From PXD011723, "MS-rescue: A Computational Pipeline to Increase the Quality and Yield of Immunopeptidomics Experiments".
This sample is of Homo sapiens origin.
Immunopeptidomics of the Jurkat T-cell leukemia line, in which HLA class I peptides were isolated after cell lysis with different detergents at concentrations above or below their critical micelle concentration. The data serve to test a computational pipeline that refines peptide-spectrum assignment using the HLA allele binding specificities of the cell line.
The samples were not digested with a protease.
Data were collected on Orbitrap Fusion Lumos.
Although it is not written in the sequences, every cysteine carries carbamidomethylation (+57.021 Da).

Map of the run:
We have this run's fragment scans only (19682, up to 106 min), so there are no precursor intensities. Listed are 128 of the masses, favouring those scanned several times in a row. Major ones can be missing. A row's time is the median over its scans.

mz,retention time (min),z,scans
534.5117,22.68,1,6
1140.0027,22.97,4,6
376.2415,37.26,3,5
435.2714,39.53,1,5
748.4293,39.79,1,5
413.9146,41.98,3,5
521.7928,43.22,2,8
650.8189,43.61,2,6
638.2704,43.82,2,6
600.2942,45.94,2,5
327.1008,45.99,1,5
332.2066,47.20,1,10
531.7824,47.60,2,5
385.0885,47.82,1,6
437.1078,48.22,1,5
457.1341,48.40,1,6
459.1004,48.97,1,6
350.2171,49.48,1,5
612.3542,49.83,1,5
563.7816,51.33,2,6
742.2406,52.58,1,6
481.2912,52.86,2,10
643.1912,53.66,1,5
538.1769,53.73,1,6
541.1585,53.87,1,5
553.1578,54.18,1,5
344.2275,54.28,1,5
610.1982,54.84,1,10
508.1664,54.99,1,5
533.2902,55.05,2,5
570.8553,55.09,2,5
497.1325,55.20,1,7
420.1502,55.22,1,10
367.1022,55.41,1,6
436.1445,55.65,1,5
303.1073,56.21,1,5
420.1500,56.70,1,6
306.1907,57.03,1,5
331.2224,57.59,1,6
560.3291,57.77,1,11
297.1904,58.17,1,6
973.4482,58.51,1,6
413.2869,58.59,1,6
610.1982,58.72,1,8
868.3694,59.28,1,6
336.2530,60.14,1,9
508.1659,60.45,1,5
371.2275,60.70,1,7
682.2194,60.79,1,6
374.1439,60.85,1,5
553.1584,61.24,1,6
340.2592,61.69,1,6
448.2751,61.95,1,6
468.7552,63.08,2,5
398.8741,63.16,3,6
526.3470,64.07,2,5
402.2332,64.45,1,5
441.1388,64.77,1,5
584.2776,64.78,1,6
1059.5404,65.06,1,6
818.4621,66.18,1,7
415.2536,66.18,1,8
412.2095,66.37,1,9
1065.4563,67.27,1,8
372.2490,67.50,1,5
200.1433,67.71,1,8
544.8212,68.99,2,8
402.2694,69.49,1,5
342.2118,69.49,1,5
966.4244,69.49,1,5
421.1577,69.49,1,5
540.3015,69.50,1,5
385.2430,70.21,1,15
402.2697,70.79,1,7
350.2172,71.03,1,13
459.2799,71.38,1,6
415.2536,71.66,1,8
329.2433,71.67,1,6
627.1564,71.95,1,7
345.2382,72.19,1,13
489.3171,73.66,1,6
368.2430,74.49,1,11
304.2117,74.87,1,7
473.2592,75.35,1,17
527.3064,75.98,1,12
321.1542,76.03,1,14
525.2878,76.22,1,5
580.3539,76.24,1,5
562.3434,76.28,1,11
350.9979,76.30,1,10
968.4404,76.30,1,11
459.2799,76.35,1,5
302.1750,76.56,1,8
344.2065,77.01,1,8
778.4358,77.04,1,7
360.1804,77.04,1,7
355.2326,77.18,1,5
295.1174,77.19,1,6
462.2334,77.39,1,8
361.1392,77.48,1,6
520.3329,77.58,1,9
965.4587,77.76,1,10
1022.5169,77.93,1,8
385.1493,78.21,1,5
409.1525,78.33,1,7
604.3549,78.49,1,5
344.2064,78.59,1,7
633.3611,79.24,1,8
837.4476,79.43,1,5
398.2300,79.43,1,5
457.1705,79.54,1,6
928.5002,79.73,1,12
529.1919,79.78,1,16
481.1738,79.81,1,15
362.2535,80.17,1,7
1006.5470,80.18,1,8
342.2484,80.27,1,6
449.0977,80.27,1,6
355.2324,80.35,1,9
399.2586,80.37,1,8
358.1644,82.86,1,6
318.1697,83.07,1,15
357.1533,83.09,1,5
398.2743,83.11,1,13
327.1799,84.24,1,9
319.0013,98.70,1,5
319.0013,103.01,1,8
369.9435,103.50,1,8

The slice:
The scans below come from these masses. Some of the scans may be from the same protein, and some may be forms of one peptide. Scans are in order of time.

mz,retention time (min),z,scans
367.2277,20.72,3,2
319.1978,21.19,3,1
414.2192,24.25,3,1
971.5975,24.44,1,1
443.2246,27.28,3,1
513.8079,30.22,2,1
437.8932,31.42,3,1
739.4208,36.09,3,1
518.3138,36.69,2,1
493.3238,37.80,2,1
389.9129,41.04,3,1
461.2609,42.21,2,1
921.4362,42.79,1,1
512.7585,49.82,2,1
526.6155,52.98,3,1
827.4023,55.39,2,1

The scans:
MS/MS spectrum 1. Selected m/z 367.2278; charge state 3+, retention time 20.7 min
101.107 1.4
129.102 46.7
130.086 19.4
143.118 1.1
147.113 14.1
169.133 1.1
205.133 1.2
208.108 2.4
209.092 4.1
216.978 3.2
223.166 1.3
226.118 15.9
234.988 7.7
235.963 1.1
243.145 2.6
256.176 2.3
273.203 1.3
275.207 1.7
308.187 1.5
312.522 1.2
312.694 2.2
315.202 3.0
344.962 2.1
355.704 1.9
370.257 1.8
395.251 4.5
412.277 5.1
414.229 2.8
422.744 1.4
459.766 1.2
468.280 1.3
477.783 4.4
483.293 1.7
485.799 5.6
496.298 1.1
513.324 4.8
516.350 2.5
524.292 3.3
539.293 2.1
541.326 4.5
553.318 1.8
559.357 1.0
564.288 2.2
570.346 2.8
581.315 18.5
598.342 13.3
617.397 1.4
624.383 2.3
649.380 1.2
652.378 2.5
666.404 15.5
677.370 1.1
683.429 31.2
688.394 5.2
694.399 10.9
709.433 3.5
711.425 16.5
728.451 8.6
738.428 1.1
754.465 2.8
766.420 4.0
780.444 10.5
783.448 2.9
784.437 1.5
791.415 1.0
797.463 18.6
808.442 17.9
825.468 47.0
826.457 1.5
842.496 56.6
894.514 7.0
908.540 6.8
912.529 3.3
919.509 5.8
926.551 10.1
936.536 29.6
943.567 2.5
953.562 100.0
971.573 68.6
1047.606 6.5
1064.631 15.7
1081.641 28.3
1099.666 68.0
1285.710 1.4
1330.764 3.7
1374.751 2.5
Ions assigned: 101.107 imm(K); 129.102 y1-H2O; 130.086 y1-NH3; 147.113 y1; 256.176 b2; 275.207 y2; 395.251 b3-NH3; 412.277 b3; 468.280 b8-H2O++; 524.292 b4-NH3; 559.357 y5; 570.346 a5; 581.315 b5-NH3; 598.342 b5; 683.429 a6; 688.394 y6; 694.399 b6-NH3; 711.425 b6; 808.442 b7-NH3; 825.468 b7; 936.536 b8-NH3; 943.567 y8; 953.562 b8; 1099.666 parent
Rank 1: RVREGINKK, 99%
Source protein: Regulator of G-protein signaling 19 (RGS19, P49795)

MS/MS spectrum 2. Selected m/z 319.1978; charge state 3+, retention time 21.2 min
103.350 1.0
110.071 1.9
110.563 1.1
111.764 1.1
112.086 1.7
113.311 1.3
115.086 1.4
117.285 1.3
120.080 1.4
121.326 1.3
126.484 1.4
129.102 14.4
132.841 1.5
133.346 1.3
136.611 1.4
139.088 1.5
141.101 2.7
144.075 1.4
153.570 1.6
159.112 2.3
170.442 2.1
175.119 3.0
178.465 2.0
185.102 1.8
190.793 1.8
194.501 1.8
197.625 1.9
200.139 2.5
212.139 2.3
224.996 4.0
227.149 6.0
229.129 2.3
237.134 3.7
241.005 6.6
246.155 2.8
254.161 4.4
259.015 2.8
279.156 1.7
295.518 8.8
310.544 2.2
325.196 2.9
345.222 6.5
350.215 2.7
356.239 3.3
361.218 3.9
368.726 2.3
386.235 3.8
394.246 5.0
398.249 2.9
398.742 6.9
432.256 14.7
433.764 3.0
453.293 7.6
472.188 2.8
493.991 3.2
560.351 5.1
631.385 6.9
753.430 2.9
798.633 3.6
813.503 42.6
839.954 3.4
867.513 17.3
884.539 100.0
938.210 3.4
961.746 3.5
Ions assigned: 112.086 imm(R-NH3); 141.101 a2; 200.139 internal-AK; 229.129 y2-NH3; 246.155 y2; 254.161 internal-PR; 295.518 y8+++; 325.196 b3; 345.222 y3; 356.239 internal-RAK; 386.235 internal-AKSV; 394.246 y7++; 432.256 y4; 433.764 b8++; 453.293 internal-PRAK; 560.351 y5; 631.385 y6; 867.513 y8-NH3; 884.539 y8
Rank 1: APRAKSVRA, 99%
Source protein: DNA topoisomerase 2-alpha (TOP2A, P11388)

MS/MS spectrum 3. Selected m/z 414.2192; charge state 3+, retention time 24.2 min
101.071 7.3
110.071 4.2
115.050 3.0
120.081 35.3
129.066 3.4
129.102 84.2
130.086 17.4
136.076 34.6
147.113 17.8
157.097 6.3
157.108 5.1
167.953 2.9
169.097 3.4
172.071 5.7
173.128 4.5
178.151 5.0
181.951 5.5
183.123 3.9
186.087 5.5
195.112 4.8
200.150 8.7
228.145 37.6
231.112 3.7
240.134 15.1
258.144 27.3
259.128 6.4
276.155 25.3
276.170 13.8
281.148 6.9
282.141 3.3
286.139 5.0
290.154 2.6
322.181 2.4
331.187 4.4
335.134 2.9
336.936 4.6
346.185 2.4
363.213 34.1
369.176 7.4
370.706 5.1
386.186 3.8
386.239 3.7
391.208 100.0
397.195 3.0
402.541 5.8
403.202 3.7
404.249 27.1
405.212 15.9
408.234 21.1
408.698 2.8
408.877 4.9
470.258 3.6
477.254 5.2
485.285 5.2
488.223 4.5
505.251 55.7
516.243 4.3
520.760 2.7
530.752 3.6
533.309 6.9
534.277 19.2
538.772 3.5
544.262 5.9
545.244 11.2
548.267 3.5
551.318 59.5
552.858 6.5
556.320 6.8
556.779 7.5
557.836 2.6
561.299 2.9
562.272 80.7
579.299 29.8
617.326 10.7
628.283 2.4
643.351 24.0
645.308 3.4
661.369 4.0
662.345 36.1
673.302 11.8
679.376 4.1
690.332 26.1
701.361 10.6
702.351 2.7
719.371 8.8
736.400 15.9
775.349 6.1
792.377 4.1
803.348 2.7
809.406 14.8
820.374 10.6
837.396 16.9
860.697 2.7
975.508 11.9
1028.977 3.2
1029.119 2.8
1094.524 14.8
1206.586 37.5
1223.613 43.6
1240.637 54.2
Ions assigned: 101.071 imm(Q); 120.081 imm(F); 129.102 y1-H2O; 130.086 y1-NH3; 136.076 imm(Y); 147.113 y1; 172.071 internal-NG; 186.087 internal-GQ; 200.150 a2; 228.145 b2; 258.144 y2-H2O; 259.128 y2-NH3; 276.155 y2; 276.170 internal-FK; 331.187 y5-H2O++; 335.134 internal-YNG; 363.213 a3; 386.239 y3-H2O; 391.208 b3; 404.249 y3; 405.212 internal-FKE; 477.254 a4; 488.223 b4-NH3; 505.251 b4; 533.309 y4-H2O; 534.277 a5; 544.262 b5-H2O; 545.244 b5-NH3; 551.318 y4; 562.272 b5; 661.369 y5-H2O; 662.345 y5-NH3; 673.302 b6-NH3; 679.376 y5; 690.332 b6; 719.371 y6-NH3; 736.400 y6; 809.406 a7; 820.374 b7-NH3; 837.396 b7; 1240.637 parent
Rank 1: RAYNGQFKEK, 99%
Source protein: Phospholipid-transporting ATPase IK (ATP8B3, O60423)

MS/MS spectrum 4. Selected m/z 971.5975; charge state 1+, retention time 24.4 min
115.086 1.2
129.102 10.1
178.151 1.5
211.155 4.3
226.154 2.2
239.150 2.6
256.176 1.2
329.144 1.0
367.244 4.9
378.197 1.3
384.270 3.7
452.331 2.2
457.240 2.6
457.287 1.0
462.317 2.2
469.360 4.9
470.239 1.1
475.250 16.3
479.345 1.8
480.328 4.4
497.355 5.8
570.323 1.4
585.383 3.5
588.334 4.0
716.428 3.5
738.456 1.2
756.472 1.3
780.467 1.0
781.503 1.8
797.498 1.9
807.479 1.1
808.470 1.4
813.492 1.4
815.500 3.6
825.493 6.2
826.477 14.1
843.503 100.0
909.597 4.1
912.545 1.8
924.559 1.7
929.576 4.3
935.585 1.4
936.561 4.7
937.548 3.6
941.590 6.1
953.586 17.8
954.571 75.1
Ions assigned: 129.102 y1-H2O; 256.176 b2; 329.144 internal-PSGS; 378.197 y4; 384.270 b3; 457.240 y5-H2O; 469.360 a4; 475.250 y5; 479.345 b4-H2O; 480.328 b4-NH3; 497.355 b4; 570.323 y6-H2O; 588.334 y6; 716.428 y7; 738.456 b7; 797.498 a8; 807.479 b8-H2O; 808.470 b8-NH3; 815.500 y8; 825.493 b8; 953.586 parent-H2O; 954.571 parent-NH3
Rank 1: RVKLPSGSK, 99%
Source protein: Large ribosomal subunit protein uL2 (RPL8, P62917)

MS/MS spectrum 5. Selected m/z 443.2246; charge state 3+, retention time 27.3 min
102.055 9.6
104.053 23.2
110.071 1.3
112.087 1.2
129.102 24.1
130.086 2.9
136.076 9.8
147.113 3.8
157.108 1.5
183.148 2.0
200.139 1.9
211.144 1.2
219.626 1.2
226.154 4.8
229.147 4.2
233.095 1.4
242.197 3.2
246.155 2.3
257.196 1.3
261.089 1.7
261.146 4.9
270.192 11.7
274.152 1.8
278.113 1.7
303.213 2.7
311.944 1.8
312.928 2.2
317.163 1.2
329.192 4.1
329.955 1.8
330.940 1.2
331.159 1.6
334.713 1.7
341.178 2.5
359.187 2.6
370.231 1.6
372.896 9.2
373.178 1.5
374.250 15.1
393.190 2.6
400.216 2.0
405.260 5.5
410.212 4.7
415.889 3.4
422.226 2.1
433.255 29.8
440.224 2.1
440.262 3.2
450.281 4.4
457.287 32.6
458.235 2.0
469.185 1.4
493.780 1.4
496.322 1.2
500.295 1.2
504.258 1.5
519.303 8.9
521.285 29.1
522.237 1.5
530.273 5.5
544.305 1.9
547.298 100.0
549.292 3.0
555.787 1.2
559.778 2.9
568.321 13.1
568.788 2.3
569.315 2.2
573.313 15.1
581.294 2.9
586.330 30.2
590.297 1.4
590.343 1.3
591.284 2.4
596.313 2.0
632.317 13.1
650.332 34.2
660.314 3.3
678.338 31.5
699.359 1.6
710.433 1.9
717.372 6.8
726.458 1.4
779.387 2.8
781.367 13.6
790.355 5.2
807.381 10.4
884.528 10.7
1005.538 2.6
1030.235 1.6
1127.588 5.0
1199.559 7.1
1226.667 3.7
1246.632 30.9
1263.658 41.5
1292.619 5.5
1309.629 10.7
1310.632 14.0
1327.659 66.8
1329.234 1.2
Ions assigned: 102.055 imm(E); 104.053 imm(M); 112.087 imm(R-NH3); 129.102 y1-H2O; 130.086 y1-NH3; 136.076 imm(Y); 147.113 y1; 229.147 y4-CH4SO++; 233.095 internal-ME-CO; 242.197 a2; 261.089 internal-ME; 261.146 y4++; 270.192 b2; 274.152 b4++; 278.113 internal-YN; 303.213 y2; 331.159 b5-NH3++; 374.250 y3; 405.260 a3; 433.255 b3; 457.287 y4-CH4SO; 504.258 y4-NH3; 519.303 a4; 521.285 y4; 522.237 internal-IYNM; 530.273 b4-NH3; 547.298 b4; 586.330 y5-CH4SO; 591.284 b9++; 632.317 y5-H2O; 650.332 y5; 678.338 b5; 717.372 y6-CH4SO; 779.387 a6; 781.367 y6; 790.355 b6-NH3; 807.381 b6; 1327.659 parent
Rank 1: RIYNMEM[Oxidation]ARK, 99%
Source protein: Small ribosomal subunit protein bS21m (MRPS21, P82921)

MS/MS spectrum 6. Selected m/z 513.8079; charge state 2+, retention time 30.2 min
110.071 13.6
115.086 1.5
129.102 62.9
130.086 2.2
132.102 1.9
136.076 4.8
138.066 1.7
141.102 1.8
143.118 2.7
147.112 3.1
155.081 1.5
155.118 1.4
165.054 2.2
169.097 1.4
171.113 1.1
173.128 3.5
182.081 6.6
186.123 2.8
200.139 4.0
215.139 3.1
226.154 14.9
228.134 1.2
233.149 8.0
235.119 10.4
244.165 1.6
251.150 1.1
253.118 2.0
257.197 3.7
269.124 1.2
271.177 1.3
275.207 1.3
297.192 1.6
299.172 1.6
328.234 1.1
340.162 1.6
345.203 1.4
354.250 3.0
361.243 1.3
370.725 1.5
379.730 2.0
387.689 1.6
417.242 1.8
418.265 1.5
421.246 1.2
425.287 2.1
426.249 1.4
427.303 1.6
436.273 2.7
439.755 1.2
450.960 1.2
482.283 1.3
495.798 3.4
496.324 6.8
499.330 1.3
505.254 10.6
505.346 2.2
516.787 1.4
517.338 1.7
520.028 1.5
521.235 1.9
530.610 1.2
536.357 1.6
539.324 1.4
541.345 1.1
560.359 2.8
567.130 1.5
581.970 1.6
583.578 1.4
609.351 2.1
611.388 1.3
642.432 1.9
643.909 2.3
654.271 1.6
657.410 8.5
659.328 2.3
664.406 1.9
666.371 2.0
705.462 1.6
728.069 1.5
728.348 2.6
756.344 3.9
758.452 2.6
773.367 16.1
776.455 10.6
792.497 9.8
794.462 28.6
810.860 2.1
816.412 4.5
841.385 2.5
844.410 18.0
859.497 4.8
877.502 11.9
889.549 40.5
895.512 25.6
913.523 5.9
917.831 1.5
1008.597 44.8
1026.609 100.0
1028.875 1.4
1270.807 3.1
Ions assigned: 110.071 imm(H); 132.102 y1; 215.139 y2-H2O; 233.149 y2; 235.119 b2; 345.203 b3-H2O; 361.243 y3; 418.265 y4; 436.273 y8-H2O++; 517.338 y5; 609.351 b5; 657.410 internal-PKFVGK; 664.406 y6; 666.371 b6; 776.455 b7-H2O; 792.497 y7; 794.462 b7; 877.502 b8-H2O; 889.549 y8; 895.512 b8; 1026.609 parent
Rank 1: HPKFVGKTL, 99%
Source protein: Porphobilinogen deaminase (HMBS, P08397)

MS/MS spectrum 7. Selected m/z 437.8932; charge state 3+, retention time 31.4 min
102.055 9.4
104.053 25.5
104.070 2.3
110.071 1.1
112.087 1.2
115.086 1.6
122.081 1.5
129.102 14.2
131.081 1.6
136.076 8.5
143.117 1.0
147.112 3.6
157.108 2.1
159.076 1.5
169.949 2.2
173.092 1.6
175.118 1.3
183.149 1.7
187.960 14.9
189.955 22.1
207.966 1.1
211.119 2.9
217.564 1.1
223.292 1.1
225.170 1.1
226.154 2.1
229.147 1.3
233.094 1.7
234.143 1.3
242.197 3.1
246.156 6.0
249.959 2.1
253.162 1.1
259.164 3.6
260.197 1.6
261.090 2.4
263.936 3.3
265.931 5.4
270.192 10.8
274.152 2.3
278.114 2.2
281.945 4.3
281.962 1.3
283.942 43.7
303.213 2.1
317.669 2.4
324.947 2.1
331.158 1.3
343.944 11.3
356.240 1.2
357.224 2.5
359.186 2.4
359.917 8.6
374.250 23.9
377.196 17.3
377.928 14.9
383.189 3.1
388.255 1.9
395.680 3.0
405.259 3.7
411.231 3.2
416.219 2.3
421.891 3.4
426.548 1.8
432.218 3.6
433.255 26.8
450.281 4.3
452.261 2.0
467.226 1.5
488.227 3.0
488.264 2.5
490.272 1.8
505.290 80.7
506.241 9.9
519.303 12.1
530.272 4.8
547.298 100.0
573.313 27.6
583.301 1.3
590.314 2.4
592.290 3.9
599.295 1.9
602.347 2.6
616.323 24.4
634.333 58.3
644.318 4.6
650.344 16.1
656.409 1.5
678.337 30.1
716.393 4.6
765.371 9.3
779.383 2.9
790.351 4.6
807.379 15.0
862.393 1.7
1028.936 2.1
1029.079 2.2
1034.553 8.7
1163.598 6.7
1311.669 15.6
Compared with scan 5, the neutral mass is about 15.99 Da lighter. Recurring here: that scan's b3, b4, b4++, b5, b6, y1, y2 and y3. Moved by the same mass: scan 5's y4 to 505.290, y5 to 634.333, y6 to 765.371.
Ions assigned: 102.055 imm(E); 104.053 imm(M); 112.087 imm(R-NH3); 129.102 y1-H2O; 136.076 imm(Y); 147.112 y1; 233.094 internal-ME-CO; 242.197 a2; 253.162 b2-NH3; 261.090 internal-ME; 270.192 b2; 274.152 b4++; 278.114 internal-YN; 303.213 y2; 317.669 y5++; 331.158 b5-NH3++; 356.240 y3-H2O; 357.224 y3-NH3; 359.186 internal-MAR; 374.250 y3; 383.189 y6++; 395.680 b6-NH3++; 405.259 a3; 432.218 parent-NH3+++; 433.255 b3; 488.227 internal-EMAR; 488.264 y4-NH3; 505.290 y4; 519.303 a4; 530.272 b4-NH3; 547.298 b4; 616.323 y5-H2O; 634.333 y5; 650.344 a5; 678.337 b5; 765.371 y6; 779.383 a6; 790.351 b6-NH3; 807.379 b6; 862.393 y7-NH3; 1311.669 parent
Rank 1: RIYNMEMARK, 99%
Source protein: Small ribosomal subunit protein bS21m (MRPS21, P82921)

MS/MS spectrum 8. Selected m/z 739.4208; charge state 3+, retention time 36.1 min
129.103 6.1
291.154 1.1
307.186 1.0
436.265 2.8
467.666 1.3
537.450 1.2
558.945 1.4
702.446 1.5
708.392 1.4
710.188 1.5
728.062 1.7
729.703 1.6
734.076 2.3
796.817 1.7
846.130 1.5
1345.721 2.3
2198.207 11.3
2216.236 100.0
Ions assigned: none made
Rank 1: unidentified

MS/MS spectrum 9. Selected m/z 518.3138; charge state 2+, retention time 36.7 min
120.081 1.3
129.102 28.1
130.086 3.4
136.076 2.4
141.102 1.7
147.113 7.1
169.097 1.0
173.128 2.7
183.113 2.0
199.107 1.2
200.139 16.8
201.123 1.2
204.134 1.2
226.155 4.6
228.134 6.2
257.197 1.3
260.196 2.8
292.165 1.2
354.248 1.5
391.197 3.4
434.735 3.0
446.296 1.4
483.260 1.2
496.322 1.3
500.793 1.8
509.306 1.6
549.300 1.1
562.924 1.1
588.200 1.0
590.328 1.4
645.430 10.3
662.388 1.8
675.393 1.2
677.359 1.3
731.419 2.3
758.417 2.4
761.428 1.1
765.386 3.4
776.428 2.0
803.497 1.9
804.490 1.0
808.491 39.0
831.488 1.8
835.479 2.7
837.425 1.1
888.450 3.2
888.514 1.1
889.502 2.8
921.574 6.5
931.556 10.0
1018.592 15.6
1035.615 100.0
Ions assigned: 129.102 y1-H2O; 130.086 y1-NH3; 136.076 imm(Y); 147.113 y1; 200.139 a2; 228.134 b2; 260.196 y2; 391.197 b3; 446.296 y4; 509.306 parent-H2O++; 590.328 b5; 645.430 y6; 677.359 b6; 758.417 b7-H2O; 776.428 b7; 808.491 y7; 921.574 y8; 1035.615 parent
Rank 1: NLYKASVLK, 99%
Source protein: ATP-dependent DNA helicase Q5 (RECQL5, O94762)

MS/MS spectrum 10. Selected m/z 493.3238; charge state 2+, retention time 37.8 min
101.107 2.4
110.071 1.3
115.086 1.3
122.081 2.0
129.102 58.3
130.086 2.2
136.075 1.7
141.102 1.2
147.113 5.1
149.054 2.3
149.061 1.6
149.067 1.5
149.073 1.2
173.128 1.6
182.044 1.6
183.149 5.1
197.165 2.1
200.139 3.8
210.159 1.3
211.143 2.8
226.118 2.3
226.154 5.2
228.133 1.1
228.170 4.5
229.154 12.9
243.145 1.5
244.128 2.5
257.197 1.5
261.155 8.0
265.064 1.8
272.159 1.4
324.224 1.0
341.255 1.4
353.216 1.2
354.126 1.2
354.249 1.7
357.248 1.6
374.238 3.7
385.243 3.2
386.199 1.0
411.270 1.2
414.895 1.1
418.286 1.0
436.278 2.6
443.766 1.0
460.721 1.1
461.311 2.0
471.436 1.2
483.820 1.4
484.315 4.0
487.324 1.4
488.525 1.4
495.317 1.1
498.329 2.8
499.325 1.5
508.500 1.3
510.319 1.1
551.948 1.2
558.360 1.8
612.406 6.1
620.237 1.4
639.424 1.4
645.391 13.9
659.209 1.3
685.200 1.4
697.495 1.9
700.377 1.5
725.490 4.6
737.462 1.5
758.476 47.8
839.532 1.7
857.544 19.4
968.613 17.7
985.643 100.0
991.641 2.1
Ions assigned: 101.107 a1; 129.102 y1-H2O; 130.086 y1-NH3; 147.113 y1; 210.159 b2-H2O; 211.143 b2-NH3; 228.170 b2; 243.145 y2-H2O; 244.128 y2-NH3; 261.155 y2; 272.159 internal-LSA; 324.224 b3-NH3; 341.255 b3; 374.238 y3; 385.243 internal-LSAI; 484.315 parent-H2O++; 487.324 y4; 499.325 b5; 558.360 y5; 612.406 b6; 645.391 y6; 697.495 a7; 725.490 b7; 758.476 y7; 839.532 b8; 857.544 y8; 985.643 parent
Rank 1: KVLSAIINK, 99%
Source protein: Intron Large complex component GCFC2 (GCFC2, P16383)

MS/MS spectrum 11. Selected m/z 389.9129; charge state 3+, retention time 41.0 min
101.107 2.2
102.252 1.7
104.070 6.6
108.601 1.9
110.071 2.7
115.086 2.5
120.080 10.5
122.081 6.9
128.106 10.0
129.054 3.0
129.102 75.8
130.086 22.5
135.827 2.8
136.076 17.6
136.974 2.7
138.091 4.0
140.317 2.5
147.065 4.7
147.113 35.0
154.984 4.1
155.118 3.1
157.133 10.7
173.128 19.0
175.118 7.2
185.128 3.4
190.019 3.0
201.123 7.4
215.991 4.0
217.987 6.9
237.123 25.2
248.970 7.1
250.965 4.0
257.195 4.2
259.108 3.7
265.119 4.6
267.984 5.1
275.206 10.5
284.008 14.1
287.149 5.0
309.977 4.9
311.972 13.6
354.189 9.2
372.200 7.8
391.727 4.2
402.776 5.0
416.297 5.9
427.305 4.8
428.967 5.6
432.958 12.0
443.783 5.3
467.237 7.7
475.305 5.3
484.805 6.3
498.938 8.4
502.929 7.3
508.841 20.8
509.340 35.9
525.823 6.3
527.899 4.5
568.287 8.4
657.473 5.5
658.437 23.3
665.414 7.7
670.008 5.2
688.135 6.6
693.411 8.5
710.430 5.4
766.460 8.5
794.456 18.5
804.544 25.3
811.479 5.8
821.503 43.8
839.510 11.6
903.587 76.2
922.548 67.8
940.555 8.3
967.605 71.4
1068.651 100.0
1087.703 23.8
Ions assigned: 101.107 imm(K); 120.080 imm(F); 129.102 y1-H2O; 130.086 y1-NH3; 136.076 imm(Y); 147.113 y1; 173.128 a2; 201.123 b2; 257.195 y2-H2O; 275.206 y2; 402.776 y6++; 467.237 internal-YFR; 525.823 y8-H2O++; 568.287 internal-TYFR; 657.473 y5; 804.544 y6; 967.605 y7; 1068.651 y8
Rank 1: VTYFRILKK, 99%
Source protein: Nucleolar complex protein 3 homolog (NOC3L, Q8WTT2)

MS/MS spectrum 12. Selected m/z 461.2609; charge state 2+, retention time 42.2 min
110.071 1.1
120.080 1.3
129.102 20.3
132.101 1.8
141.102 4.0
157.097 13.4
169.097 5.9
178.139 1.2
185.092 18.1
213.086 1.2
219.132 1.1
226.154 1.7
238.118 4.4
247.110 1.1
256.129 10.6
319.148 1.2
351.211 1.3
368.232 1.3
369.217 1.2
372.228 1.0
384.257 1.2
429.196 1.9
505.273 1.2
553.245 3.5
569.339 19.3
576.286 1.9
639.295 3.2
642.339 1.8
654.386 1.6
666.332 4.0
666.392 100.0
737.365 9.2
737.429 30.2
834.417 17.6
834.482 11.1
Ions assigned: 132.101 y1; 141.102 internal-PA-CO; 157.097 a2; 169.097 internal-PA; 185.092 b2; 219.132 y2; 238.118 b3-H2O; 256.129 b3; 351.211 internal-PPR; 369.217 y7++; 569.339 y5; 666.392 y6; 737.429 y7; 834.482 y8
Rank 1: SPAPPRPSL, 65%; alternatively SPAPPSRPL, 30%
Another sequence also explains some of the peaks.
Source protein: Interleukin-11 receptor subunit alpha (IL11RA, Q14626), if the peptide is right

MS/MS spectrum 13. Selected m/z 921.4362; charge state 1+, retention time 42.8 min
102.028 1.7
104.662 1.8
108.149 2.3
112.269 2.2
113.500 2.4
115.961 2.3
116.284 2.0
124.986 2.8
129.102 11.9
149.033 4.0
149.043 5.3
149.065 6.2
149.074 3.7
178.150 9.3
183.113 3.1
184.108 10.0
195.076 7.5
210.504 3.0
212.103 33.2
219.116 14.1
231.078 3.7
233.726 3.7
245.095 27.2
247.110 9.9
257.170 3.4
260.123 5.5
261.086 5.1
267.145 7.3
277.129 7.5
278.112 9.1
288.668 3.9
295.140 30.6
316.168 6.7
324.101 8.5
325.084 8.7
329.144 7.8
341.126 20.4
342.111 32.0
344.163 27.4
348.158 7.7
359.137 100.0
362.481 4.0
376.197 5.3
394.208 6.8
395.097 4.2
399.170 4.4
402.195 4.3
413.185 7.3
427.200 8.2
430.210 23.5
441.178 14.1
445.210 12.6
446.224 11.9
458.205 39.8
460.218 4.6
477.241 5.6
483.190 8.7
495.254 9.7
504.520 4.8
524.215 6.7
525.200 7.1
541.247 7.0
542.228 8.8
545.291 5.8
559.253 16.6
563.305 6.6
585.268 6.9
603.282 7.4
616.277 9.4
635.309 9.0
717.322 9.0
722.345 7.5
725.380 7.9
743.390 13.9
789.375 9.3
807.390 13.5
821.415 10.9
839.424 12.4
Ions assigned: 184.108 a2; 212.103 b2; 260.123 internal-TGT; 295.140 b3-CH4SO; 344.163 internal-PM[Oxidation]V; 348.158 internal-M[Oxidation]VT; 359.137 b3; 394.208 b4-CH4SO; 430.210 a4; 441.178 b4-NH3; 445.210 internal-PM[Oxidation]VT; 446.224 y5-H2O; 458.205 b4; 495.254 b5-CH4SO; 541.247 b5-H2O; 542.228 b5-NH3; 545.291 y6-H2O; 559.253 b5; 563.305 y6; 603.282 internal-PM[Oxidation]VTGT; 616.277 b6; 717.322 b7; 743.390 y8-CH4SO; 789.375 y8-H2O; 807.390 y8
Rank 1: NPM[Oxidation]VTGTSV, 99%
Source protein: Proteasome subunit beta type-4 (PSMB4, P28070)

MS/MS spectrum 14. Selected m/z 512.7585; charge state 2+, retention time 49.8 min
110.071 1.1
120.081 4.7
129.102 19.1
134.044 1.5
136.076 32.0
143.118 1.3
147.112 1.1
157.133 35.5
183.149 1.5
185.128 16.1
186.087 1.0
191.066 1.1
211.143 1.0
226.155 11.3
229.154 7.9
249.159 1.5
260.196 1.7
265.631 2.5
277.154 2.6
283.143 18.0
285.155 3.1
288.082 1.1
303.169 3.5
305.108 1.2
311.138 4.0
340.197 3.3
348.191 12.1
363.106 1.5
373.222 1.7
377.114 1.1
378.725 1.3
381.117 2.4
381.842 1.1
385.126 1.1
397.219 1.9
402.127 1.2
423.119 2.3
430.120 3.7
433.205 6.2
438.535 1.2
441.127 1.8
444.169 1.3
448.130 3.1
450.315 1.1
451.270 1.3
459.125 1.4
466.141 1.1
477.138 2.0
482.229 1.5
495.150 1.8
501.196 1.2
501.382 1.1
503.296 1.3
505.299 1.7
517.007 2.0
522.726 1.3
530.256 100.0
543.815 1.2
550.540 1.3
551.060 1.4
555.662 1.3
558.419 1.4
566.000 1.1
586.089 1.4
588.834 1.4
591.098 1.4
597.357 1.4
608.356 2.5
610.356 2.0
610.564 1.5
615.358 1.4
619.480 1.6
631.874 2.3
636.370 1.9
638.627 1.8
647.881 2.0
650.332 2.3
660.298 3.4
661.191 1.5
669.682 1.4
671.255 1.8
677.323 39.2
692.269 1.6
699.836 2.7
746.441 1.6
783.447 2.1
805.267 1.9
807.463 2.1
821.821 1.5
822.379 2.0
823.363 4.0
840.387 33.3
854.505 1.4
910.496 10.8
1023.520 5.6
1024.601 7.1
Ions assigned: 120.081 imm(F); 134.044 y1; 136.076 imm(Y); 157.133 a2; 185.128 b2; 191.066 y2; 226.155 internal-PK; 249.159 internal-LY-CO; 265.631 y5++; 277.154 internal-LY; 283.143 internal-YF-CO; 288.082 y3-NH3; 305.108 y3; 311.138 internal-YF; 340.197 internal-PKN; 348.191 b3; 373.222 internal-FPK; 397.219 internal-PKNG; 433.205 y4; 530.256 y5; 660.298 y6-NH3; 677.323 y6; 822.379 y7-H2O; 823.363 y7-NH3; 840.387 y7
Rank 1: ALYFPKNGD, 99%
Source protein: Phosphatidate phosphatase LPIN1 (LPIN1, Q14693)

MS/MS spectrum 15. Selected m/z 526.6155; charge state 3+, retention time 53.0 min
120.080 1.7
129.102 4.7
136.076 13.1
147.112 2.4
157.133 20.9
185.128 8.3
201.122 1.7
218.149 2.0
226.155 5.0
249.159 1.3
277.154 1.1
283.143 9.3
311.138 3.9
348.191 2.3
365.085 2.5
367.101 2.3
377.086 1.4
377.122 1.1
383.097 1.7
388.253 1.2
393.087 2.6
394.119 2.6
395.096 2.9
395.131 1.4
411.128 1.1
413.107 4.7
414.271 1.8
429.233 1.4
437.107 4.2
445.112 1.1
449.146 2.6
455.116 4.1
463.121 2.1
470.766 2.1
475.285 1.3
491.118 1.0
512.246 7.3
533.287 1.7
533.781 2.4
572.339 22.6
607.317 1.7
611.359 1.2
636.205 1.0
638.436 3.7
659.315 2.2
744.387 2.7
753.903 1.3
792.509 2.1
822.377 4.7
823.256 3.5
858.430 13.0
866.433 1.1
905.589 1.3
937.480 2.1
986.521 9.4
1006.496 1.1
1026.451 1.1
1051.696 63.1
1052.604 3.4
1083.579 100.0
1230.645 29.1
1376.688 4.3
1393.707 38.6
Relative to scan 14, the neutral mass is about 553.32 Da heavier. The peaks in common include scan 14's b2 and b3. Moved by the same mass: scan 14's y2 to 744.387 (y8 here), y3 to 858.430 (y9 here), y4 to 986.521 (y10 here), y5 to 1083.579 (y11 here), y6 to 1230.645 (y12 here).
Ions assigned: 120.080 imm(F); 129.102 y1-H2O; 136.076 imm(Y); 147.112 y1; 157.133 a2; 185.128 b2; 201.122 y2-NH3; 218.149 y2; 226.155 internal-PK; 249.159 internal-LY-CO; 277.154 internal-LY; 283.143 internal-YF-CO; 311.138 internal-YF; 348.191 b3; 388.253 y4; 475.285 y5; 512.246 internal-PKNGD; 533.287 y11-H2O++; 533.781 y11-NH3++; 572.339 y6; 607.317 y12-NH3++; 744.387 y8; 753.903 y14++; 858.430 y9; 986.521 y10; 1006.496 b9; 1083.579 y11; 1230.645 y12; 1376.688 y13-NH3; 1393.707 y13
Rank 1: ALYFPKNGDPSGLAK, 99%
Source protein: Phosphatidate phosphatase LPIN1 (LPIN1, Q14693)

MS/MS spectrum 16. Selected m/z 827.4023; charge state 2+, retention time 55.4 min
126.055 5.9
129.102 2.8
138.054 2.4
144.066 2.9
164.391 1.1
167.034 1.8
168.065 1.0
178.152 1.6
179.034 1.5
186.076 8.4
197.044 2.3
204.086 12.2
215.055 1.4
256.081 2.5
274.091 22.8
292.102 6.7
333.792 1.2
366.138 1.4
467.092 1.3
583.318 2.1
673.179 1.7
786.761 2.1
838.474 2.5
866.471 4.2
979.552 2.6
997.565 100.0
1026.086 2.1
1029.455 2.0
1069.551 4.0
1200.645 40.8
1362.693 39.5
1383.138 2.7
Ions assigned: none made
Rank 1: none found

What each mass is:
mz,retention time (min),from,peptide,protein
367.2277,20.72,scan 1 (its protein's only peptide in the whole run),RVREGINKK,RGS19 (rests on one peptide)
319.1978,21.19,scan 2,APRAKSVRA,TOP2A
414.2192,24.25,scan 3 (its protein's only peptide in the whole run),RAYNGQFKEK,ATP8B3 (rests on one peptide)
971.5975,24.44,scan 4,RVKLPSGSK,RPL8
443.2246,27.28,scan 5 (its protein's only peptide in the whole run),RIYNMEM[Oxidation]ARK,MRPS21 (rests on one peptide)
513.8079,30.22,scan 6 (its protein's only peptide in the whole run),HPKFVGKTL,HMBS (rests on one peptide)
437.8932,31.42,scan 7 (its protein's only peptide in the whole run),RIYNMEMARK,MRPS21 (rests on one peptide)
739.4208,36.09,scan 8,unassigned,-
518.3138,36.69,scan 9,NLYKASVLK,RECQL5
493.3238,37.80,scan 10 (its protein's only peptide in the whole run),KVLSAIINK,GCFC2 (rests on one peptide)
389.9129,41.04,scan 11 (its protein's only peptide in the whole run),VTYFRILKK,NOC3L (rests on one peptide)
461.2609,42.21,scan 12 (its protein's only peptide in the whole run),SPAPPRPSL (uncertain),"IL11RA, if the peptide is right (rests on one peptide)"
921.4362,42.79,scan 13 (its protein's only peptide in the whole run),NPM[Oxidation]VTGTSV,PSMB4 (rests on one peptide)
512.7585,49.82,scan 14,ALYFPKNGD,LPIN1
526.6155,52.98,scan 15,ALYFPKNGDPSGLAK,LPIN1
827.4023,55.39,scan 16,unassigned,-

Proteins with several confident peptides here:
- Scans 14 and 15: 2 peptides of Phosphatidate phosphatase LPIN1 (LPIN1, Q14693). These scans cover residues 411-425 of its 890 residues.